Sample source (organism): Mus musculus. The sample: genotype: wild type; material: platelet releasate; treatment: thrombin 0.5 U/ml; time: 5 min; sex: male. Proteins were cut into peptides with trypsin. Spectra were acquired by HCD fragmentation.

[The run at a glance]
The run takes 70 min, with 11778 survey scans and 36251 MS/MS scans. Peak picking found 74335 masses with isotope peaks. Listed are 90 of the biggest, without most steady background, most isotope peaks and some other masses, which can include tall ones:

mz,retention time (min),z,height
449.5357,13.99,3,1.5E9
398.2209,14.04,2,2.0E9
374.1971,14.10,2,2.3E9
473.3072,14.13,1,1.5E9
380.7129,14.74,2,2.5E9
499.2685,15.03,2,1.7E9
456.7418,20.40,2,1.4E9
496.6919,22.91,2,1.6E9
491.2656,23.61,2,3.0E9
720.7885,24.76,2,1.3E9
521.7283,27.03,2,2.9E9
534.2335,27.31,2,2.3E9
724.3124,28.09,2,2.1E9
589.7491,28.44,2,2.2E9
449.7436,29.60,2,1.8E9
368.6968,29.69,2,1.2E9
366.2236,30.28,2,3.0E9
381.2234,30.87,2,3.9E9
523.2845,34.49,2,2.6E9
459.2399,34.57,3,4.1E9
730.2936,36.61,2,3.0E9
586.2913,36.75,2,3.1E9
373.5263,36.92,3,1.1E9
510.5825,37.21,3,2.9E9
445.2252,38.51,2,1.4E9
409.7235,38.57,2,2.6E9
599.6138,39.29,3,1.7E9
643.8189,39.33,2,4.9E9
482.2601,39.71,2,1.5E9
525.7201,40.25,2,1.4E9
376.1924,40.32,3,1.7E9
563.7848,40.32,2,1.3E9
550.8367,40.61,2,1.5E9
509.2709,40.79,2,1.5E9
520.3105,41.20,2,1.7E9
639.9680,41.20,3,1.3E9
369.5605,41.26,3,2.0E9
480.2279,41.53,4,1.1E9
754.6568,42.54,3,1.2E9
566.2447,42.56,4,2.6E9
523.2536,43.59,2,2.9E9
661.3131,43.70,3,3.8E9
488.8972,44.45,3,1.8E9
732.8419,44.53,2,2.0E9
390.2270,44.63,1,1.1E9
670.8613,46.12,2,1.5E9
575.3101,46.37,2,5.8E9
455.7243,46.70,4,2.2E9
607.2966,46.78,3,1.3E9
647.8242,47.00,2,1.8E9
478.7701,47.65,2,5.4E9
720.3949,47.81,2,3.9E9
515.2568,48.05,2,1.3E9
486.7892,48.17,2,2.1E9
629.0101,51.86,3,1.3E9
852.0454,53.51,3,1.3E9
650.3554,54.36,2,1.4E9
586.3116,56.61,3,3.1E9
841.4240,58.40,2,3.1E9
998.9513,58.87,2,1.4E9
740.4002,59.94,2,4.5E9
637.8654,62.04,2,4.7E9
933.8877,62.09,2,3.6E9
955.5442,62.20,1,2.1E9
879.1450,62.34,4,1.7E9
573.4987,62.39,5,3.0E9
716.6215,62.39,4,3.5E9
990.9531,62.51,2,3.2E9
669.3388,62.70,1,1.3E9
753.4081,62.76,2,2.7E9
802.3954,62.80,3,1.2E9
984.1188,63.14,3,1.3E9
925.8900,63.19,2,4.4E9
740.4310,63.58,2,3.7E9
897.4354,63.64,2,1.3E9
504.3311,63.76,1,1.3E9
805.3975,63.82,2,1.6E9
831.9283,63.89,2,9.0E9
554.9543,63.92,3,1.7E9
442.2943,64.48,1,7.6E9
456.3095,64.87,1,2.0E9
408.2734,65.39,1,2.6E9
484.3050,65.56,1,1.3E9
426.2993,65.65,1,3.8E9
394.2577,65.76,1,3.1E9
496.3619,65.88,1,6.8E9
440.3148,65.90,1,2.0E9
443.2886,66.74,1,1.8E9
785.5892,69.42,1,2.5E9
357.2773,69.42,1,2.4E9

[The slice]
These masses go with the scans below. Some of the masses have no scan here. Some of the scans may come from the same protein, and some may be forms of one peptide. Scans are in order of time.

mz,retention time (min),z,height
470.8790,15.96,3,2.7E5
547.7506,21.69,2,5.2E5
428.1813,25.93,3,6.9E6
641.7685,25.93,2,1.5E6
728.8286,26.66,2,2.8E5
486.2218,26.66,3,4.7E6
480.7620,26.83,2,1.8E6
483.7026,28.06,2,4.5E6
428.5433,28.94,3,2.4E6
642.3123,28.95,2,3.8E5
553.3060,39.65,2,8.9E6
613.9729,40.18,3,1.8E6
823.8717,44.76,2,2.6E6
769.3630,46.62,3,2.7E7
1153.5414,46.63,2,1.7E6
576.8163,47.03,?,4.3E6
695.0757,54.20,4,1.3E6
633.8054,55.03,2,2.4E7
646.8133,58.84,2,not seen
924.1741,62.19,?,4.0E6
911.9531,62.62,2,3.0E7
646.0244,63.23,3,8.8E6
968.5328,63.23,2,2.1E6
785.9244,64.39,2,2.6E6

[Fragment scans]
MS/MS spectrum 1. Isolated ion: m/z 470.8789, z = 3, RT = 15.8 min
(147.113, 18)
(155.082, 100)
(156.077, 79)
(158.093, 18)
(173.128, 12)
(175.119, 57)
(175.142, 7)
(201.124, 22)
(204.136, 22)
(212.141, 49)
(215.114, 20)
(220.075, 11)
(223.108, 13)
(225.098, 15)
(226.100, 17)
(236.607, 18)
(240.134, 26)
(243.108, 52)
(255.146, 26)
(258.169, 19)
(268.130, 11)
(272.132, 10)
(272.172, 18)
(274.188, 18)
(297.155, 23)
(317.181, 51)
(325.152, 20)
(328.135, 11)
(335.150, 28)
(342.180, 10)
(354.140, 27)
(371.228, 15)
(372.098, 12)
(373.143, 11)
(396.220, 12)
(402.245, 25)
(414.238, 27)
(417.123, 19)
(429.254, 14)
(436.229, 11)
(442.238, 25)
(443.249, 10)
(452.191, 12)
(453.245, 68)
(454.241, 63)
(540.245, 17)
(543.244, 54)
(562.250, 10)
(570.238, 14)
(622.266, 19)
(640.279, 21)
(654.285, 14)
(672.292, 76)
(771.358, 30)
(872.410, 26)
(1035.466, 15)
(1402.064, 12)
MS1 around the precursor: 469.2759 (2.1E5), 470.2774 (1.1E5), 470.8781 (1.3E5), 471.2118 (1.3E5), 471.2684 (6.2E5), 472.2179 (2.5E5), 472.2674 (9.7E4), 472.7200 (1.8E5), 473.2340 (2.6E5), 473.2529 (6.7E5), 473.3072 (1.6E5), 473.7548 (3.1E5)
Peptide: KC[Carbamidomethyl]SYTVEAHC[Carbamidomethyl]R
Match probability: 99%
Source protein: Beta-2-glycoprotein 1 (Apoh, Q01339)
Marked peaks:
y(1)-NH3 158.093
y(1) 175.119
y(3)++ 236.607
y(4)++ 272.132
y(5)-NH3++ 328.135
y(2) 335.150
y(4) 543.244
b(5)-H2O 622.266
b(5) 640.279
y(5)-H2O 654.285
y(5) 672.292
y(6) 771.358
y(7) 872.410
y(8) 1035.466

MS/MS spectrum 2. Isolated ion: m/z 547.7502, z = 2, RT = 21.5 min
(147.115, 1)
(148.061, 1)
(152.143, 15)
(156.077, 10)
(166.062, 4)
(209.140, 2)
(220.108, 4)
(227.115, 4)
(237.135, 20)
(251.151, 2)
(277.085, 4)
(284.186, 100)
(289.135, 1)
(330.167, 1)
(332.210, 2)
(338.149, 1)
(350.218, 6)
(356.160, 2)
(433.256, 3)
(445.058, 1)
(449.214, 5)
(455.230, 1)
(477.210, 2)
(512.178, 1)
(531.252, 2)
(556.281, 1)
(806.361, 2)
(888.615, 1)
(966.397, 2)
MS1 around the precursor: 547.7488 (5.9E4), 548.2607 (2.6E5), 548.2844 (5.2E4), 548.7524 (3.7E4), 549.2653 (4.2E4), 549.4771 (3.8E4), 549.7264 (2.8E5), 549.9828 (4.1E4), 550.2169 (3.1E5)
Compared with scan 1, the neutral mass is about 316.13 Da lighter. Shifted by that mass: that scan's y(4) to 227.115 (y(2) here), y(5) to 356.160 (y(3) here), y(6) to 455.230 (y(4) here), y(7) to 556.281 (y(5) here).
Peptide: KC[Carbamidomethyl]SYTVEAH
Match probability: 90%
Source protein: Beta-2-glycoprotein 1 (Apoh, Q01339)
Marked peaks:
y(1) 156.077
y(2) 227.115
b(2) 289.135
y(3)-H2O 338.149
y(3) 356.160
y(4) 455.230
y(5) 556.281
y(7) 806.361
y(8) 966.397

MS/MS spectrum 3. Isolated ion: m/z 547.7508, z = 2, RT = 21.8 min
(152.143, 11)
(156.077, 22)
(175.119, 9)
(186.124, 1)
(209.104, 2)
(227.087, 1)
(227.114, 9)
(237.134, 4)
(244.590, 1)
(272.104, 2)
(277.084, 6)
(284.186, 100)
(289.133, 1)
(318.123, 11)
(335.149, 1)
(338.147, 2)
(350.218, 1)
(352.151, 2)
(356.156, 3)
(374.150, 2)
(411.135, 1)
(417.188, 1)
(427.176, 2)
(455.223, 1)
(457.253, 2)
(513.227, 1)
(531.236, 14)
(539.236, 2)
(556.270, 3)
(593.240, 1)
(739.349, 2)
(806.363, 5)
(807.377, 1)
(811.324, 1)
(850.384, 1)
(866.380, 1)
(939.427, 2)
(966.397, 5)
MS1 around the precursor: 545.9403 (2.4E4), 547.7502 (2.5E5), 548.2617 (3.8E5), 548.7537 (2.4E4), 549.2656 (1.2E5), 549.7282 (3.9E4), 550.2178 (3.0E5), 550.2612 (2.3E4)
Same precursor as scan 2 and at about the same time. The peaks in common include scan 2's b(2), y(1), y(2), y(3), y(4), y(5), y(7) and y(8).
Peptide: KC[Carbamidomethyl]SYTVEAH
Match probability: 99%
Source protein: Beta-2-glycoprotein 1 (Apoh, Q01339)
Marked peaks:
y(1) 156.077
y(2)-H2O 209.104
y(2) 227.114
b(2)-NH3 272.104
b(2) 289.133
y(3)-H2O 338.147
int SYT 352.151
y(3) 356.156
int C[Carbamidomethyl]SY 411.135
y(4) 455.223
b(4) 539.236
y(5) 556.270
b(6) 739.349
y(7) 806.363
b(7)-H2O 850.384
b(8) 939.427
y(8) 966.397

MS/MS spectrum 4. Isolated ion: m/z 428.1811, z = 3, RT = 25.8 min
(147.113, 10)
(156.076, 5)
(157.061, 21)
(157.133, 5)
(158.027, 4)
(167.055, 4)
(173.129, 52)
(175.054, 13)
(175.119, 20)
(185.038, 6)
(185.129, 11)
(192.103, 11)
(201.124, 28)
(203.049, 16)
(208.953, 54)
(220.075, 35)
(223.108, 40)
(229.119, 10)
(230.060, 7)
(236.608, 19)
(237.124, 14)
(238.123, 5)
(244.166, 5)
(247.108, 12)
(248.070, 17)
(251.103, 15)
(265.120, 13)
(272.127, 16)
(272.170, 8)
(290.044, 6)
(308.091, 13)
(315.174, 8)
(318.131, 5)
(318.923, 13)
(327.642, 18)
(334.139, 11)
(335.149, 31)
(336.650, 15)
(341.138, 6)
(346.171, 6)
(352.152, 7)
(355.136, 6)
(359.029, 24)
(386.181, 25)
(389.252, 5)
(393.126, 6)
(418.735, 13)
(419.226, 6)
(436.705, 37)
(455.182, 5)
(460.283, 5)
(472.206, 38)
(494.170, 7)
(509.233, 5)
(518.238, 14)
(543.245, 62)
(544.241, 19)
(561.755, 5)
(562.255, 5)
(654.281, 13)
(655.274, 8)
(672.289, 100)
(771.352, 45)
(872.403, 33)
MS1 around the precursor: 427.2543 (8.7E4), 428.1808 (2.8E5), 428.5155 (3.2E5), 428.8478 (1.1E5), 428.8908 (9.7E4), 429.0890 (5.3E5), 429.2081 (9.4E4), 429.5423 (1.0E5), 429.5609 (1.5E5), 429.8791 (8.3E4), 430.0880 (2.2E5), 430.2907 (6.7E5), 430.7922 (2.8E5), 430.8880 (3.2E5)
Compared with scan 1, this peptide measures about 128.09 Da lighter. Recurring here: that scan's y(1), y(2), y(3)++, y(4), y(4)++, y(5), y(6) and y(7).
Peptide: C[Carbamidomethyl]SYTVEAHC[Carbamidomethyl]R
Match probability: 99%
Source protein: Beta-2-glycoprotein 1 (Apoh, Q01339)
Marked peaks:
int TV-CO 173.129
y(1) 175.119
int TV 201.124
a(2) 220.075
int SY-CO 223.108
int VE 229.119
b(2)-H2O 230.060
y(3)++ 236.608
int YT-CO 237.124
int YT-H2O 247.108
b(2) 248.070
int SY 251.103
int YT 265.120
y(4)++ 272.127
y(5)-H2O++ 327.642
int SYT-H2O 334.139
y(2) 335.149
y(5)++ 336.650
int SYT 352.152
y(6)++ 386.181
b(3)-H2O 393.126
y(7)++ 436.705
y(3)-NH3 455.182
y(3) 472.206
b(4)-H2O 494.170
y(8)-H2O++ 509.233
y(8)++ 518.238
y(4) 543.245
y(9)++ 561.755
y(9)++ M+1 562.255
y(5)-H2O 654.281
y(5) 672.289
y(6) 771.352
y(7) 872.403

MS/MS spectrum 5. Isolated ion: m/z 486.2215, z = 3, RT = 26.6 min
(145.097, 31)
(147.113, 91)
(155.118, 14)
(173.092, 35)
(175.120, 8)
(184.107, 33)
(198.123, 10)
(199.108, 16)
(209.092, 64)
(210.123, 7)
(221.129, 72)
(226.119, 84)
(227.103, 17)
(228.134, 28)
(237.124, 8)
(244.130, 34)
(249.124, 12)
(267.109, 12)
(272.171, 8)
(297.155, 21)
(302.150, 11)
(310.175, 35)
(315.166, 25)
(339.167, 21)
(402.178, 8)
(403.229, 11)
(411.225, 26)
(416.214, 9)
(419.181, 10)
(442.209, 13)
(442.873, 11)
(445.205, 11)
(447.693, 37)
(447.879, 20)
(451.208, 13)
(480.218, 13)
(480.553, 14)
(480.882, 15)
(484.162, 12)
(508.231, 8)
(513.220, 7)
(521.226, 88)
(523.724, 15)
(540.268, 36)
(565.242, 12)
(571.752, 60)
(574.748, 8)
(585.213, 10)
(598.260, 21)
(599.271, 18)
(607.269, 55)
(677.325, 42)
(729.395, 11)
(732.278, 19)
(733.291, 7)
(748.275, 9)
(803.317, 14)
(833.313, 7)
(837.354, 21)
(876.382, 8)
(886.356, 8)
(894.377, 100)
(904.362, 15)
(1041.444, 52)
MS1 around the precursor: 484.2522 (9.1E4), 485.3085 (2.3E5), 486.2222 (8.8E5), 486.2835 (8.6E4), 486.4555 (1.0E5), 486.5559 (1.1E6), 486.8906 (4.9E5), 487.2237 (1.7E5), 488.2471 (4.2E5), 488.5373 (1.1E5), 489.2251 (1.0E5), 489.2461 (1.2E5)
Peptide: DKATFGC[Carbamidomethyl]HETYK
Match probability: 99%
Source protein: Beta-2-glycoprotein 1 (Apoh, Q01339)
Marked peaks:
int AT-CO 145.097
y(1) 147.113
int AT 173.092
int TF-CO 221.129
b(2)-H2O 226.119
b(2)-NH3 227.103
b(2) 244.130
int TF 249.124
int HE 267.109
b(3)-H2O 297.155
y(2) 310.175
b(3) 315.166
y(5)++ 339.167
y(3) 411.225
b(4) 416.214
y(6)++ 419.181
y(7)++ 447.693
y(11)+++ 447.879
p-H2O+++ 480.218
p-NH3+++ 480.553
int GC[Carbamidomethyl]HE 484.162
y(8)++ 521.226
b(9)++ 523.724
y(4) 540.268
b(10)-H2O++ 565.242
y(9)++ 571.752
y(10)-H2O++ 598.260
y(10)++ 607.269
y(5) 677.325
y(6) 837.354
y(7) 894.377
y(8) 1041.444

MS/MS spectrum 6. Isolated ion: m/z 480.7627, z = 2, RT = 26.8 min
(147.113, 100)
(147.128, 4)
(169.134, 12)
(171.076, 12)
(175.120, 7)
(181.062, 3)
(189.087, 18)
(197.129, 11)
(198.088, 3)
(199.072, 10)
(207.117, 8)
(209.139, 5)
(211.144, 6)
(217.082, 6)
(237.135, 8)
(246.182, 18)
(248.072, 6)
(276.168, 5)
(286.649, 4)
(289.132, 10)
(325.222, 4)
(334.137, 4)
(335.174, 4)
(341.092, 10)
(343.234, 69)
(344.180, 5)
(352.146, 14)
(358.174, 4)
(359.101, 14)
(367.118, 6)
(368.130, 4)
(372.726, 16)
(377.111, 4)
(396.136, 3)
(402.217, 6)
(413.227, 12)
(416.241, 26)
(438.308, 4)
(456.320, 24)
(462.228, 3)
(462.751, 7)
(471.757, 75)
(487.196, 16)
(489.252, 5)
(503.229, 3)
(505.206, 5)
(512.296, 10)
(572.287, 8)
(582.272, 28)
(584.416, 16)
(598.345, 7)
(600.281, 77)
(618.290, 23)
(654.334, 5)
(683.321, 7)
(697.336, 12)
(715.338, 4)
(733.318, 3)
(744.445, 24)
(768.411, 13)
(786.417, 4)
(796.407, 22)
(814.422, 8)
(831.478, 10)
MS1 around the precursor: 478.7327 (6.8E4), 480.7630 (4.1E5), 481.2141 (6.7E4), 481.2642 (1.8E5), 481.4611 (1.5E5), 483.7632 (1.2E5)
Peptide: ESC[Carbamidomethyl]KLPVK
Match probability: 99%
Source protein: Beta-2-glycoprotein 1 (Apoh, Q01339)
Marked peaks:
y(1) 147.113
int PV-CO 169.134
a(2) 189.087
int PV 197.129
b(2)-H2O 199.072
int LP 211.144
b(2) 217.082
y(2) 246.182
int SC[Carbamidomethyl] 248.072
int C[Carbamidomethyl]K 289.132
y(3)-H2O 325.222
y(3) 343.234
b(6)++ 358.174
b(3)-H2O 359.101
y(6)++ 372.726
b(3) 377.111
int C[Carbamidomethyl]KL 402.217
y(7)++ 416.241
y(4)-H2O 438.308
y(4) 456.320
p-H2O++ 471.757
b(4)-H2O 487.196
int SC[Carbamidomethyl]KL 489.252
b(4) 505.206
y(5) 584.416
b(5)-H2O 600.281
b(5) 618.290
b(6)-H2O 697.336
b(6) 715.338
y(6) 744.445
a(7) 786.417
b(7)-H2O 796.407
b(7) 814.422
y(7) 831.478

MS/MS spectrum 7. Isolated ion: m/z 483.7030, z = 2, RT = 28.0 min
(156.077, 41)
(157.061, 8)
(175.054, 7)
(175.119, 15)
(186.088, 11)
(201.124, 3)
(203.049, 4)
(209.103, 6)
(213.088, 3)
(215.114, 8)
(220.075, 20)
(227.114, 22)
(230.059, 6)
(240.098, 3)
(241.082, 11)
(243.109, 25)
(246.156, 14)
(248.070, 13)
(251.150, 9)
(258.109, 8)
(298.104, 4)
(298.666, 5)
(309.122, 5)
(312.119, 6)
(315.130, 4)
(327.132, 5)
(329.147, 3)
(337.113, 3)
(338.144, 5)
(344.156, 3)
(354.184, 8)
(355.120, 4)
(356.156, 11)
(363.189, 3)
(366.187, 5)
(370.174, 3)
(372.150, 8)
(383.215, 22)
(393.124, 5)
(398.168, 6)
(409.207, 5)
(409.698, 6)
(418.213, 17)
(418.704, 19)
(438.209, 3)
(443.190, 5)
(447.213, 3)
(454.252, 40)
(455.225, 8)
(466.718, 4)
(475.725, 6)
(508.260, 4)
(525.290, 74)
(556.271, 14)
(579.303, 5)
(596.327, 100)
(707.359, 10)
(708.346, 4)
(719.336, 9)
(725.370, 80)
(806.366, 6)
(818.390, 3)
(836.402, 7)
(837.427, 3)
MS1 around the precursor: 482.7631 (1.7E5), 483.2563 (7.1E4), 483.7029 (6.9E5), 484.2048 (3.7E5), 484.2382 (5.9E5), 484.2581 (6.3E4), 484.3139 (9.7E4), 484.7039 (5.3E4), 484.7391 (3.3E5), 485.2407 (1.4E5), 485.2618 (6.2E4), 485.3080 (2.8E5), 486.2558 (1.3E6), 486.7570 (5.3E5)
Against scan 2, this peptide measures about 128.09 Da lighter. Recurring here: that scan's y(1), y(2), y(3), y(4), y(5) and y(7).
Peptide: C[Carbamidomethyl]SYTVEAH
Match probability: 99%
Source protein: Beta-2-glycoprotein 1 (Apoh, Q01339)
Marked peaks:
y(1) 156.077
y(2)-H2O 209.103
a(2) 220.075
y(2) 227.114
b(2)-H2O 230.059
b(2) 248.070
y(3)-H2O 338.144
y(3) 356.156
b(3)-H2O 393.124
y(4) 455.225
y(5) 556.271
y(6) 719.336
y(7) 806.366

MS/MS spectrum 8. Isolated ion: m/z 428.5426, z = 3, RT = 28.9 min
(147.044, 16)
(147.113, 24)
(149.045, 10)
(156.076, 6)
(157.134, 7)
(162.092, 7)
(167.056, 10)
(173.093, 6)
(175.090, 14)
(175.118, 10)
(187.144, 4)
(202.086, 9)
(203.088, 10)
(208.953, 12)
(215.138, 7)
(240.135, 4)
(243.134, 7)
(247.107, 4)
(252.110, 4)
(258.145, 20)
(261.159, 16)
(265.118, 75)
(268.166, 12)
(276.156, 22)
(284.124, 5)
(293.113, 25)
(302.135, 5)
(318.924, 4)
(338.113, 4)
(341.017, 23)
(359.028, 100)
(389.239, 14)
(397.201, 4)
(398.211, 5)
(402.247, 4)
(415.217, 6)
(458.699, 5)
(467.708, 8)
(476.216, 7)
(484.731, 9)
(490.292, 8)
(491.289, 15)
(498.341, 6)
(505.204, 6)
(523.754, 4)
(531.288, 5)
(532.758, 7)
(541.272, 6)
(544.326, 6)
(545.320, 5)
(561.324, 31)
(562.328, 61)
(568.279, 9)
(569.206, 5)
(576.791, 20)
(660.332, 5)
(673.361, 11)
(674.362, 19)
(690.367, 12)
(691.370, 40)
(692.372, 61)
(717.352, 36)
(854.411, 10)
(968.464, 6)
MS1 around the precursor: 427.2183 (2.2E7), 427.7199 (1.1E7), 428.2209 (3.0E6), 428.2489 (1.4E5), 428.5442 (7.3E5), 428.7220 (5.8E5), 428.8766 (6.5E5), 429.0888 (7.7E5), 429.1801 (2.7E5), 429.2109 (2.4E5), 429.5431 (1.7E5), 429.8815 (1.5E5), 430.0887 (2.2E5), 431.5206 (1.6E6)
Peptide: MALNHGEEQVR
Match probability: 99%
Source protein: Bisphosphoglycerate mutase (Bpgm, P15327)
Marked peaks:
a(2) 175.090
y(1) 175.118
b(2) 203.088
y(3) 402.247
y(8)-NH3++ 476.216
y(8)++ 484.731
y(4) 531.288
y(9)-NH3++ 532.758
y(9)++ 541.272
y(10)-NH3++ 568.279
y(10)++ 576.791
y(5) 660.332
y(6) 717.352
y(7) 854.411

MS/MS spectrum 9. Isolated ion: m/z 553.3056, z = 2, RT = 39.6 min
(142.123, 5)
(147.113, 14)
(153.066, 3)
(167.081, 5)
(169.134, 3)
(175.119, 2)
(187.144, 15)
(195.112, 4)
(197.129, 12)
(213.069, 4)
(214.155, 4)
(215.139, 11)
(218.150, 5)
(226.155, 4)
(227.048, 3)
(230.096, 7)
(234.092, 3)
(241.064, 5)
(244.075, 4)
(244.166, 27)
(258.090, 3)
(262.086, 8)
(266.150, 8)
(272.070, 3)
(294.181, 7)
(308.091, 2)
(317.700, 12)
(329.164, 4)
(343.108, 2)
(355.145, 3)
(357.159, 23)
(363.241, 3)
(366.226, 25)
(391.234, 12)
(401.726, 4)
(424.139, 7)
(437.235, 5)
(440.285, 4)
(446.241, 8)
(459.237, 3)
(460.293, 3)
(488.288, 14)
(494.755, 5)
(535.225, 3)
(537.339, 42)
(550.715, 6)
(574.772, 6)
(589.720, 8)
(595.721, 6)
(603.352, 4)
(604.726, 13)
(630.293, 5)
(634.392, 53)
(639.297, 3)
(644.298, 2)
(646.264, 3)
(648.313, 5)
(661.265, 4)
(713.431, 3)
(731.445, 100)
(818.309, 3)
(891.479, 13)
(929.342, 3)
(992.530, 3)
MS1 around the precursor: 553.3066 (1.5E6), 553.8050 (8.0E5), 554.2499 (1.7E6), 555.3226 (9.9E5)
Peptide: ITC[Carbamidomethyl]PPPPVPK
Match probability: 99%
Source protein: Beta-2-glycoprotein 1 (Apoh, Q01339)
Marked peaks:
y(1) 147.113
a(2) 187.144
int PP 195.112
b(2)-H2O 197.129
b(2) 215.139
y(2)-H2O 226.155
int C[Carbamidomethyl]P-CO 230.096
int TC[Carbamidomethyl]-CO 234.092
int TC[Carbamidomethyl]-H2O 244.075
y(2) 244.166
int C[Carbamidomethyl]P 258.090
int TC[Carbamidomethyl] 262.086
int PPV 294.181
y(6)++ 317.700
int C[Carbamidomethyl]PP 355.145
b(3)-H2O 357.159
y(7)++ 366.226
int PPPV 391.234
y(4) 440.285
y(8)++ 446.241
int PPPPV 488.288
y(5) 537.339
y(6) 634.392
b(6)-H2O 648.313
y(7) 731.445
y(8) 891.479
y(9) 992.530

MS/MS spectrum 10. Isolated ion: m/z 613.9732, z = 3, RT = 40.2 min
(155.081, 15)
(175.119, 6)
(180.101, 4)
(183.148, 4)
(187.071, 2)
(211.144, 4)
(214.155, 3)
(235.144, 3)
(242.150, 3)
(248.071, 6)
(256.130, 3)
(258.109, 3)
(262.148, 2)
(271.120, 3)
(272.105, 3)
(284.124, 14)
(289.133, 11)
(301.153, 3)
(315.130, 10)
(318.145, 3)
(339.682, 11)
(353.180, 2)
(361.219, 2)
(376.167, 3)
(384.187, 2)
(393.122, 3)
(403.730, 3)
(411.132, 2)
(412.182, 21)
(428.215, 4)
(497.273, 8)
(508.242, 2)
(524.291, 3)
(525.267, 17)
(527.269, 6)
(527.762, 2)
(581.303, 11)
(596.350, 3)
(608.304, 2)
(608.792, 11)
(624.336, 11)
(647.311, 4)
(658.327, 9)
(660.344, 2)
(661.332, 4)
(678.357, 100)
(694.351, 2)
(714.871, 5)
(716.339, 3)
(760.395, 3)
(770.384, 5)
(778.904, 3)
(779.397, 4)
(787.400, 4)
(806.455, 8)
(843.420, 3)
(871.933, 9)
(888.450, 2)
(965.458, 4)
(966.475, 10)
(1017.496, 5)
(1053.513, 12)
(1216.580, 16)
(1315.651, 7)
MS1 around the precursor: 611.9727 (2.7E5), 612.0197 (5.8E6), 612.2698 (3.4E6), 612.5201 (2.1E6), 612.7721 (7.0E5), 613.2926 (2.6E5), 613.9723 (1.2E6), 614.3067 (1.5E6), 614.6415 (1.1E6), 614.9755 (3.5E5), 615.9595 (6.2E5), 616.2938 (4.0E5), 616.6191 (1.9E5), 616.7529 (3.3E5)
Peptide: PGEQIVYSC[Carbamidomethyl]KPGYVSR
Match probability: 99%
Source protein: Beta-2-glycoprotein 1 (Apoh, Q01339)
Marked peaks:
b(2) 155.081
y(1) 175.119
int GE 187.071
int QI-CO 214.155
int QI 242.150
int SC[Carbamidomethyl] 248.071
a(3) 256.130
int EQ 258.109
y(2) 262.148
b(3) 284.124
int C[Carbamidomethyl]K 289.133
int GEQ 315.130
int PGY 318.145
y(6)++ 339.682
y(3) 361.219
int SC[Carbamidomethyl]K 376.167
a(4) 384.187
int YSC[Carbamidomethyl]-H2O 393.122
y(7)++ 403.730
int YSC[Carbamidomethyl] 411.132
b(4) 412.182
int GEQI 428.215
a(5) 497.273
b(5)-NH3 508.242
b(5) 525.267
y(5) 581.303
p-NH3+++ 608.304
y(10)++ 608.792
b(6) 624.336
y(11)++ 658.327
y(6)-H2O 660.344
y(6)-NH3 661.332
y(6) 678.357
y(12)++ 714.871
y(13)++ 778.904
b(7) 787.400
y(7) 806.455
y(14)++ 843.420
y(15)++ 871.933
y(8) 966.475
y(9) 1053.513
y(10) 1216.580
y(11) 1315.651

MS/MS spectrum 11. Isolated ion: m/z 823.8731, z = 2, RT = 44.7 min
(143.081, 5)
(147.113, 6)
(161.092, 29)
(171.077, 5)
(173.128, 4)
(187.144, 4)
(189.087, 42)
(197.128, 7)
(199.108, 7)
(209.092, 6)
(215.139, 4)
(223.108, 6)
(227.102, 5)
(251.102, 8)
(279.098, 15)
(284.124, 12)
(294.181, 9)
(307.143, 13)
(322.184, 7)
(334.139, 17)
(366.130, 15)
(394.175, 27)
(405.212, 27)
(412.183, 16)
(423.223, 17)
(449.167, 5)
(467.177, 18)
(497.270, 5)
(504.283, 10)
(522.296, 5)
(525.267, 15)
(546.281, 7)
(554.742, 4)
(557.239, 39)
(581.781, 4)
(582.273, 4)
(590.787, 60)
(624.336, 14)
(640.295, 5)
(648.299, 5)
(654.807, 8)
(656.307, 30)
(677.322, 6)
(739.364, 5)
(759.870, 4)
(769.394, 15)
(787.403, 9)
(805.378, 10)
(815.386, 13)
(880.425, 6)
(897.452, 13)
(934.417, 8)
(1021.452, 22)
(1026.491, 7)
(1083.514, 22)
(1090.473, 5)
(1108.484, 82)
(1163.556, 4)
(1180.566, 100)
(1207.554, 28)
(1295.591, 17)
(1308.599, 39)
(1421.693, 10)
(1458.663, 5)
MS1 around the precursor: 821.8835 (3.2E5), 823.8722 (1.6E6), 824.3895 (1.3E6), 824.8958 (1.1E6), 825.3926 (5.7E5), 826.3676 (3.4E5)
Peptide: TSYDPGEQIVYSC[Carbamidomethyl]K
Match probability: 99%
Source protein: Beta-2-glycoprotein 1 (Apoh, Q01339)
Marked peaks:
y(1) 147.113
a(2) 161.092
b(2)-H2O 171.077
b(2) 189.087
int SY-CO 223.108
int SY 251.102
int YD 279.098
int PGE 284.124
y(2) 307.143
b(3)-H2O 334.139
int SYD 366.130
y(3) 394.175
int PGEQ 412.183
b(4)-H2O 449.167
b(4) 467.177
int QIVY 504.283
int PGEQI 525.267
y(4) 557.239
y(10)-H2O++ 581.781
y(10)-NH3++ 582.273
y(10)++ 590.787
int PGEQIV 624.336
y(11)++ 648.299
y(5) 656.307
y(6) 769.394
y(7)-NH3 880.425
y(7) 897.452
y(8) 1026.491
y(9) 1083.514
y(10) 1180.566
y(11) 1295.591
y(12) 1458.663

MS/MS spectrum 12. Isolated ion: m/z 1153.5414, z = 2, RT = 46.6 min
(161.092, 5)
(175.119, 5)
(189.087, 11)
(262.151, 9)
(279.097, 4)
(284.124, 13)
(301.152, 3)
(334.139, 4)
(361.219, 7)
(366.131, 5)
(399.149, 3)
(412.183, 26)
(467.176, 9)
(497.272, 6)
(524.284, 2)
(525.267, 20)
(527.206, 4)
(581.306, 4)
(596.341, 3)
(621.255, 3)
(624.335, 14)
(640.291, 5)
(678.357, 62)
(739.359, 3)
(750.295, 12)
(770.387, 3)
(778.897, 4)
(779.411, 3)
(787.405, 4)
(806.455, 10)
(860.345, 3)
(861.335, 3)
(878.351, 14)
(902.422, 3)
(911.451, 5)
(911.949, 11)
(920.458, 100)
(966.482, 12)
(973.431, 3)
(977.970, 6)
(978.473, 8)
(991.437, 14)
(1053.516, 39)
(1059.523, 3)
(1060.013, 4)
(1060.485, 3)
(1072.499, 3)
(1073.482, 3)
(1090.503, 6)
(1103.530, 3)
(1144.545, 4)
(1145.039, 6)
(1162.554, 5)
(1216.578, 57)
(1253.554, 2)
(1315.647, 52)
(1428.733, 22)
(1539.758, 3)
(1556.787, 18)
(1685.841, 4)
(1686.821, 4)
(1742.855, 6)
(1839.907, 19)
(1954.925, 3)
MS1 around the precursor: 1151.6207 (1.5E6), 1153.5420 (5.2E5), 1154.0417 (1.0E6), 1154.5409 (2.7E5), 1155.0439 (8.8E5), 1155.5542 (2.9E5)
Relative to scan 10, this peptide measures about 466.17 Da heavier. Recurring here: that scan's y(5), y(6), y(7), y(8), y(9), y(10), y(11) and y(13)++. Moved by the same mass: that scan's b(2) to 621.255 (b(6) here), b(3) to 750.295 (b(7) here), b(4) to 878.351 (b(8) here), b(5) to 991.437 (b(9) here), b(6) to 1090.503 (b(10) here).
Peptide: TSYDPGEQIVYSC[Carbamidomethyl]KPGYVSR
Match probability: 99%
Source protein: Beta-2-glycoprotein 1 (Apoh, Q01339)
Marked peaks:
a(2) 161.092
y(1) 175.119
b(2) 189.087
y(2) 262.151
int YD 279.097
int PGE 284.124
b(3)-H2O 334.139
y(3) 361.219
int SYD 366.131
int DPGE 399.149
int PGEQ 412.183
b(4) 467.176
y(4) 524.284
int PGEQI 525.267
y(5) 581.306
b(6) 621.255
int PGEQIV 624.335
y(6) 678.357
b(7) 750.295
y(13)-NH3++ 770.387
y(13)++ 778.897
y(7) 806.455
b(8)-H2O 860.345
b(8) 878.351
y(16)-H2O++ 911.451
y(16)-NH3++ 911.949
y(16)++ 920.458
y(8) 966.482
b(17)++ 973.431
y(17)++ 977.970
y(17)++ M+1 978.473
b(9) 991.437
y(9) 1053.516
b(10)-H2O 1072.499
b(10)-NH3 1073.482
b(10) 1090.503
p-H2O++ 1144.545
p-NH3++ 1145.039
y(10) 1216.578
y(11) 1315.647
y(12) 1428.733
y(13)-NH3 1539.758
y(13) 1556.787
y(14) 1685.841
y(15) 1742.855
y(16) 1839.907
y(17) 1954.925

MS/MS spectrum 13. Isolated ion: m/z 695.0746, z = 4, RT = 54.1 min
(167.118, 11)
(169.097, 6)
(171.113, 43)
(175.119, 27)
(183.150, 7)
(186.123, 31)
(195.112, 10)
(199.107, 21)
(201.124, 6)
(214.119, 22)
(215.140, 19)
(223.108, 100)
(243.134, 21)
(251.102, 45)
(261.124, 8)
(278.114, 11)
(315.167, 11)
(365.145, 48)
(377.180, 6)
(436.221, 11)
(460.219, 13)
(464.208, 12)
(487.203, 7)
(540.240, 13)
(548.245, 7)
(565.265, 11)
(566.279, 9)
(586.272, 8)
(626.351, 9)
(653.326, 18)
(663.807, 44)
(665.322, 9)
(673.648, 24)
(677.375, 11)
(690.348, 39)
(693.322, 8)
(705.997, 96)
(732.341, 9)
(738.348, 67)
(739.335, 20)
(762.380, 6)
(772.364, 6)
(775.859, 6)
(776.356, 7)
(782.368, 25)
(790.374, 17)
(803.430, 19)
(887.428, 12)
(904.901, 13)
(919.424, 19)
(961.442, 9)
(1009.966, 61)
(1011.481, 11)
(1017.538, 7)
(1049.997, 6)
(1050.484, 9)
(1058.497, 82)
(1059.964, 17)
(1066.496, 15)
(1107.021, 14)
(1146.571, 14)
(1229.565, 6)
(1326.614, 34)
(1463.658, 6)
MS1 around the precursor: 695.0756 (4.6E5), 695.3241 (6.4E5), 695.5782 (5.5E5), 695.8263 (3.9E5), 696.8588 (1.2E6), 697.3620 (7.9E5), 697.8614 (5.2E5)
Peptide: SYNVTPPPIEESHPYFHEIYSDR
Match probability: 99%
Source protein: Bisphosphoglycerate mutase (Bpgm, P15327)
Marked peaks:
int PP-CO 167.118
int TP-CO 171.113
y(1) 175.119
int NV-CO 186.123
int PP 195.112
int TP 199.107
int VT 201.124
int NV 214.119
int IE-CO 215.140
a(2) 223.108
int IE 243.134
b(2) 251.102
int PY 261.124
int YN 278.114
int NVT 315.167
b(3) 365.145
y(3) 377.180
a(4) 436.221
y(7)++ 460.219
b(4) 464.208
y(4) 540.240
b(5) 565.265
int PPIEE 566.279
y(5) 653.326
y(10)++ 663.807
y(16)+++ 673.648
int PIEESH 693.322
y(17)+++ 705.997
y(11)++ 732.341
y(18)+++ 738.348
y(12)++ 775.859
y(12)++ M+1 776.356
y(6) 782.368
y(14)++ 904.901
y(7) 919.424
y(15)++ 961.442
y(16)++ 1009.966
y(17)++ 1058.497
y(8) 1066.496
y(18)++ 1107.021
y(9) 1229.565
y(10) 1326.614
y(11) 1463.658

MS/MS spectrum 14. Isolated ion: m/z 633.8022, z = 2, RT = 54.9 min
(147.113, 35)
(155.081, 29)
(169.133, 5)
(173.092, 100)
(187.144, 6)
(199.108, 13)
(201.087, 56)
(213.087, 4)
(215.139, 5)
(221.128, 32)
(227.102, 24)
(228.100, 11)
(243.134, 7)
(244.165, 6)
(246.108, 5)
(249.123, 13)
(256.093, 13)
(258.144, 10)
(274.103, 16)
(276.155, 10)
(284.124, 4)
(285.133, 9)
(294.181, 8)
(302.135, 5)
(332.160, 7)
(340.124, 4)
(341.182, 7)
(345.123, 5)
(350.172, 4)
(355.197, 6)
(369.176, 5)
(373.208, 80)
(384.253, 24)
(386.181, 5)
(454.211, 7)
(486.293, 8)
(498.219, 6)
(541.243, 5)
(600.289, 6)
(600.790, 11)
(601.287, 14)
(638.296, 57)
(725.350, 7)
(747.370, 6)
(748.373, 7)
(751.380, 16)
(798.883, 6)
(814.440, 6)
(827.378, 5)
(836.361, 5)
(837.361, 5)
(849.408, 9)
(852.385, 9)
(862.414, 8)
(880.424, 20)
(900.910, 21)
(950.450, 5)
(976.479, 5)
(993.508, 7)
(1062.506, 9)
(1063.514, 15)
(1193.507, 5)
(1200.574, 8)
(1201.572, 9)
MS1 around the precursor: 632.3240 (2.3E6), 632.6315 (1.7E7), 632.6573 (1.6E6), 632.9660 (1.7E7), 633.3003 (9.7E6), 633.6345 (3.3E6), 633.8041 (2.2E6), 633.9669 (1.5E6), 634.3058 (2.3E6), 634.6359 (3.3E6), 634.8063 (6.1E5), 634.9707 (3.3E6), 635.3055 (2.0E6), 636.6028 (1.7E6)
Peptide: DGTIEIPSC[Carbamidomethyl]FK
Match probability: 99%
Source protein: Beta-2-glycoprotein 1 (Apoh, Q01339)
Marked peaks:
y(1) 147.113
a(3) 246.108
b(3)-H2O 256.093
b(3) 274.103
y(2) 294.181
int PSC[Carbamidomethyl] 345.123
b(4)-H2O 369.176
y(3) 454.211
b(5)-H2O 498.219
y(4) 541.243
y(5) 638.296
y(6) 751.380
y(7)-H2O 862.414
y(7) 880.424
y(8)-NH3 976.479
y(8) 993.508

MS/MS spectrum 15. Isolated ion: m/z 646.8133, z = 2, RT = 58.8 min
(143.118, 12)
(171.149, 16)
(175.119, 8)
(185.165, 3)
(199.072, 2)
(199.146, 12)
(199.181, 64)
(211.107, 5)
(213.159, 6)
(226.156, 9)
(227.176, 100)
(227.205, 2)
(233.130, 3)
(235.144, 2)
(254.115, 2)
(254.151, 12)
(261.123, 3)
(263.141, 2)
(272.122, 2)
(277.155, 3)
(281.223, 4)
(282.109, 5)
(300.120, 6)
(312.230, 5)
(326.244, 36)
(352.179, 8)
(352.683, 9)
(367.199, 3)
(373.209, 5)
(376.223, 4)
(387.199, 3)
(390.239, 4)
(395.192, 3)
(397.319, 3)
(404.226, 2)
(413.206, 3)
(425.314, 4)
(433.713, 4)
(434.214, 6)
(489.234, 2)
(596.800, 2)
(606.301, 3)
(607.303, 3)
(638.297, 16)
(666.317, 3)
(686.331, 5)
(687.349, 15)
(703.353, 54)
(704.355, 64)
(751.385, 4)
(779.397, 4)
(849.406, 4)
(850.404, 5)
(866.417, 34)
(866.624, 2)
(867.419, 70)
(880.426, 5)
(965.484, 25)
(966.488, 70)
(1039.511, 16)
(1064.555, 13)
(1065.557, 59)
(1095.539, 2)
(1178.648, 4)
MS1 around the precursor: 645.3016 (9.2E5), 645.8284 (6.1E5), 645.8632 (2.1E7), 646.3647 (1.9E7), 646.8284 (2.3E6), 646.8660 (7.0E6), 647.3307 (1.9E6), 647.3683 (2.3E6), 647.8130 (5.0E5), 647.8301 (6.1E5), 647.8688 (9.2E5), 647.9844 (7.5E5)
Peptide: [Delta:H(2)C(2)]-DGTIEIPSC[Carbamidomethyl]FK
Match probability: 35%
Competing matches: another sequence or form - 65%
Source protein: Beta-2-glycoprotein 1 (Apoh, Q01339), if the peptide is right
Marked peaks:
b(2) 199.072
a(3) 272.122
y(2)-NH3 277.155
b(3)-H2O 282.109
b(3) 300.120
b(4)-H2O 395.192
b(4) 413.206
y(5) 638.297
y(6) 751.385
y(7) 880.426

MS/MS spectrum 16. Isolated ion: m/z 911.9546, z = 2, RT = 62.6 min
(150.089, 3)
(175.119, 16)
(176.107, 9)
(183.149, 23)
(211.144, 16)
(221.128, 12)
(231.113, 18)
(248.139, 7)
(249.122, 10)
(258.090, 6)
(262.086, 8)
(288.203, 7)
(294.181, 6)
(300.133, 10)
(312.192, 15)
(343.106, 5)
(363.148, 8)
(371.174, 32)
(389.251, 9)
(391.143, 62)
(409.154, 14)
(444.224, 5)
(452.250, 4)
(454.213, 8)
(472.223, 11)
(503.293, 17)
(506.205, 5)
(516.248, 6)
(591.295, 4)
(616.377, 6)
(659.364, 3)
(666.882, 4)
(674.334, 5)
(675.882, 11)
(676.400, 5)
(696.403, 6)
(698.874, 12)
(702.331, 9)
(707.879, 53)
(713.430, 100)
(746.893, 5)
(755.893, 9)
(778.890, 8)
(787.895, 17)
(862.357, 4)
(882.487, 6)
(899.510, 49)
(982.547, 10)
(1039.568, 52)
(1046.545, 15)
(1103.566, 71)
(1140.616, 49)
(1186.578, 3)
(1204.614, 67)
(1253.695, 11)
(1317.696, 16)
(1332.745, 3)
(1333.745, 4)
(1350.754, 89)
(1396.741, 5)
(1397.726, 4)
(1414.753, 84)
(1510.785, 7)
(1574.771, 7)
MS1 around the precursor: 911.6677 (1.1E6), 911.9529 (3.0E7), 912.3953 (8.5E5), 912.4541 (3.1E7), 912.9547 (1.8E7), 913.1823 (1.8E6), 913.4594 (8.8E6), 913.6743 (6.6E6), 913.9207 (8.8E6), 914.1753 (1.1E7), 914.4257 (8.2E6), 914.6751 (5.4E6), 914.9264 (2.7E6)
Peptide: FTC[Carbamidomethyl]PLTGM[Oxidation]WPINTLR
Match probability: 99%
Source protein: Beta-2-glycoprotein 1 (Apoh, Q01339)
Marked peaks:
y(1) 175.119
int PL-CO 183.149
int PL 211.144
a(2) 221.128
b(2)-H2O 231.113
b(2) 249.122
int C[Carbamidomethyl]P 258.090
int TC[Carbamidomethyl] 262.086
y(2) 288.203
int PLT-H2O 294.181
int PLT 312.192
int C[Carbamidomethyl]PL 371.174
y(3) 389.251
b(3)-H2O 391.143
b(3) 409.154
int TC[Carbamidomethyl]PL 472.223
y(4) 503.293
b(4) 506.205
int PLTGM[Oxidation] 516.248
y(5) 616.377
y(12)-CH4SO++ 675.882
y(6)-NH3 696.403
y(12)-H2O++ 698.874
b(6)-H2O 702.331
y(12)++ 707.879
y(6) 713.430
y(13)-CH4SO++ 755.893
y(13)-H2O++ 778.890
y(13)++ 787.895
y(7)-NH3 882.487
y(7) 899.510
y(8)-CH4SO 982.547
y(9)-CH4SO 1039.568
y(8) 1046.545
y(9) 1103.566
y(10)-CH4SO 1140.616
y(10) 1204.614
y(11)-CH4SO 1253.695
y(11) 1317.696
y(12)-CH4SO 1350.754
y(12)-H2O 1396.741
y(12)-NH3 1397.726
y(12) 1414.753
y(13)-CH4SO 1510.785
y(13) 1574.771

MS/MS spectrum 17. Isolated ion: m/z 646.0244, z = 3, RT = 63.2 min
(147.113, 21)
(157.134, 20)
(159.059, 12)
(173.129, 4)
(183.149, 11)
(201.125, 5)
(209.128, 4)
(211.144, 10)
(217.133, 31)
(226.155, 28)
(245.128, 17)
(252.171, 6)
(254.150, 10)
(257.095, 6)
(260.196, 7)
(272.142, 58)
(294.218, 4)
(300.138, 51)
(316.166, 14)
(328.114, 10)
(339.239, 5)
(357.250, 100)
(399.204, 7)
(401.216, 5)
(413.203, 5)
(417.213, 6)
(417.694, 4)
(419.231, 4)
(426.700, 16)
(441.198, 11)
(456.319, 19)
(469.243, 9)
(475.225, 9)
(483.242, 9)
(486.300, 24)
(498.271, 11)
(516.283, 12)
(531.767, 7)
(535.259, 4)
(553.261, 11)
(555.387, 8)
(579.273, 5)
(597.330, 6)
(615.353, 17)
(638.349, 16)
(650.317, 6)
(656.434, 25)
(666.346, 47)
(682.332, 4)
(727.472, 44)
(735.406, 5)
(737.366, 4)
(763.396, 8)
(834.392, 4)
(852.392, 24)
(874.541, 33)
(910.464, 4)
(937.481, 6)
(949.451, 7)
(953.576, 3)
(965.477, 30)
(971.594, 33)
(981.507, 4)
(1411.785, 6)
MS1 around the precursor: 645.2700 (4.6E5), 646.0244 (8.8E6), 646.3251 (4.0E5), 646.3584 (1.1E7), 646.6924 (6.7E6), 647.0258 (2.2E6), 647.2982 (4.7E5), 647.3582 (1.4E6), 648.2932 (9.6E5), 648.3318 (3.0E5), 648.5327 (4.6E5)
Peptide: [Delta:H(2)C(2)]-IC[Carbamidomethyl]PKPDDLPFATVVPLK
Match probability: 85%
Competing matches: another sequence or form - 15%
Source protein: Beta-2-glycoprotein 1 (Apoh, Q01339)
Marked peaks:
y(1) 147.113
int TV-CO 173.129
int LP-CO 183.149
int TV 201.125
int LP 211.144
int PF-CO 217.133
int PK 226.155
int PF 245.128
y(2) 260.196
a(2) 272.142
b(2) 300.138
int PFA 316.166
int PDD 328.114
y(3)-H2O 339.239
y(3) 357.250
int PFAT 417.213
b(7)-H2O++ 417.694
int FATV 419.231
b(7)++ 426.700
int PDDL 441.198
y(4) 456.319
b(8)++ 483.242
y(9)++ 486.300
int PFATV 516.283
b(9)++ 531.767
int PKPDD 553.261
y(5) 555.387
int PFATVV 615.353
y(6) 656.434
int PKPDDL 666.346
y(7) 727.472
b(6) 737.366
b(7) 852.392
y(8) 874.541
a(8) 937.481
y(9)-H2O 953.576
b(8) 965.477
y(9) 971.594
y(13) 1411.785

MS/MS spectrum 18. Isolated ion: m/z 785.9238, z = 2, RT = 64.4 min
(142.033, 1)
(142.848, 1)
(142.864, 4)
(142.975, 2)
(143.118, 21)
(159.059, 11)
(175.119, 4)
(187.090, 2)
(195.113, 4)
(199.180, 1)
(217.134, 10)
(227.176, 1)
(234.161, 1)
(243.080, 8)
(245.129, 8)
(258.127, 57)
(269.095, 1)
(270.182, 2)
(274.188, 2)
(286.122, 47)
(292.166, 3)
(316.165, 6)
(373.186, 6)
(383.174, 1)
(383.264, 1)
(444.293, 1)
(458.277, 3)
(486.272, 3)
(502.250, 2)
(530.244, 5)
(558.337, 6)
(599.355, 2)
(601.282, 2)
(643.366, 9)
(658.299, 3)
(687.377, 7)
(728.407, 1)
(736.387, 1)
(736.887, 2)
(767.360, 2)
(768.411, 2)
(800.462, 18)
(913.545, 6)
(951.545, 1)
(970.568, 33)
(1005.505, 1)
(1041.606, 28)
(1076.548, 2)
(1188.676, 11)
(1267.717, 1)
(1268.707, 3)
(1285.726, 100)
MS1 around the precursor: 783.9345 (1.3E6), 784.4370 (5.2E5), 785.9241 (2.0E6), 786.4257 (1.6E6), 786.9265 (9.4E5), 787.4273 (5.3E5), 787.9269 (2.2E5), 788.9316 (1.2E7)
Peptide: [Delta:H(2)C(2)]-VC[Carbamidomethyl]PFAGILENGIVR
Match probability: 80%
Competing matches: another sequence or form - 20%
Source protein: Beta-2-glycoprotein 1 (Apoh, Q01339), if the peptide is right
Marked peaks:
y(1) 175.119
int IL-CO 199.180
int PF-CO 217.134
int IL 227.176
int PF 245.129
a(2) 258.127
int GIV 270.182
y(2) 274.188
b(2) 286.122
int PFA 316.165
int PFAG 373.186
b(3) 383.174
y(4) 444.293
int PFAGI 486.272
a(4) 502.250
b(4) 530.244
y(5) 558.337
int PFAGIL 599.355
b(5) 601.282
y(12)++ 643.366
b(6) 658.299
y(6) 687.377
y(7) 800.462
y(8) 913.545
y(9) 970.568
y(10) 1041.606
y(11) 1188.676
y(12)-H2O 1267.717
y(12)-NH3 1268.707
y(12) 1285.726

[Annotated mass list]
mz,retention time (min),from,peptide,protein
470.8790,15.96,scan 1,KC[Carbamidomethyl]SYTVEAHC[Carbamidomethyl]R,Apoh
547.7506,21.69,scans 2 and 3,KC[Carbamidomethyl]SYTVEAH,Apoh
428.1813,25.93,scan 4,C[Carbamidomethyl]SYTVEAHC[Carbamidomethyl]R,Apoh
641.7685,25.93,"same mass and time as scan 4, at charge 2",C[Carbamidomethyl]SYTVEAHC[Carbamidomethyl]R,Apoh
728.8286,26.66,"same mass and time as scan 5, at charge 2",DKATFGC[Carbamidomethyl]HETYK,Apoh
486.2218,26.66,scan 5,DKATFGC[Carbamidomethyl]HETYK,Apoh
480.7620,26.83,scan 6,ESC[Carbamidomethyl]KLPVK,Apoh
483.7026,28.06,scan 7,C[Carbamidomethyl]SYTVEAH,Apoh
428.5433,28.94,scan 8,MALNHGEEQVR,Bpgm
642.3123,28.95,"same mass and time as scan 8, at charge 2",MALNHGEEQVR,Bpgm
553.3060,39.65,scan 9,ITC[Carbamidomethyl]PPPPVPK,Apoh
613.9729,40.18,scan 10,PGEQIVYSC[Carbamidomethyl]KPGYVSR,Apoh
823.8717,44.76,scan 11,TSYDPGEQIVYSC[Carbamidomethyl]K,Apoh
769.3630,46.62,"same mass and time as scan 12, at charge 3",TSYDPGEQIVYSC[Carbamidomethyl]KPGYVSR,Apoh
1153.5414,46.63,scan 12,TSYDPGEQIVYSC[Carbamidomethyl]KPGYVSR,Apoh
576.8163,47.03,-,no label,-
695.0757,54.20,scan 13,SYNVTPPPIEESHPYFHEIYSDR,Bpgm
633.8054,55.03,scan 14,DGTIEIPSC[Carbamidomethyl]FK,Apoh
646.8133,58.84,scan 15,[Delta:H(2)C(2)]-DGTIEIPSC[Carbamidomethyl]FK (only a guess),"Apoh, if the peptide is right"
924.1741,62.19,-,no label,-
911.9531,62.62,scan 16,FTC[Carbamidomethyl]PLTGM[Oxidation]WPINTLR,Apoh
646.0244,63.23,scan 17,[Delta:H(2)C(2)]-IC[Carbamidomethyl]PKPDDLPFATVVPLK,Apoh
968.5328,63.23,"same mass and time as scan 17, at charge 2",[Delta:H(2)C(2)]-IC[Carbamidomethyl]PKPDDLPFATVVPLK,Apoh
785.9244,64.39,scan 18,[Delta:H(2)C(2)]-VC[Carbamidomethyl]PFAGILENGIVR (uncertain),"Apoh, if the peptide is right"

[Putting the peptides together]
- Scans 1, 2, 3, 4, 5, 6, 7, 9, 10, 11, 12, 14, 16 and 17: 13 peptides of Beta-2-glycoprotein 1 (Apoh, Q01339). These scans cover residues 22-58, 64-78, 140-149, 228-239, 262-269 and 306-327 of its 345 residues. Scans 15 and 18 may belong here too.
- Scans 8 and 13: 2 peptides of Bisphosphoglycerate mutase (Bpgm, P15327). These scans cover residues 103-113 and 118-140 of its 259 residues.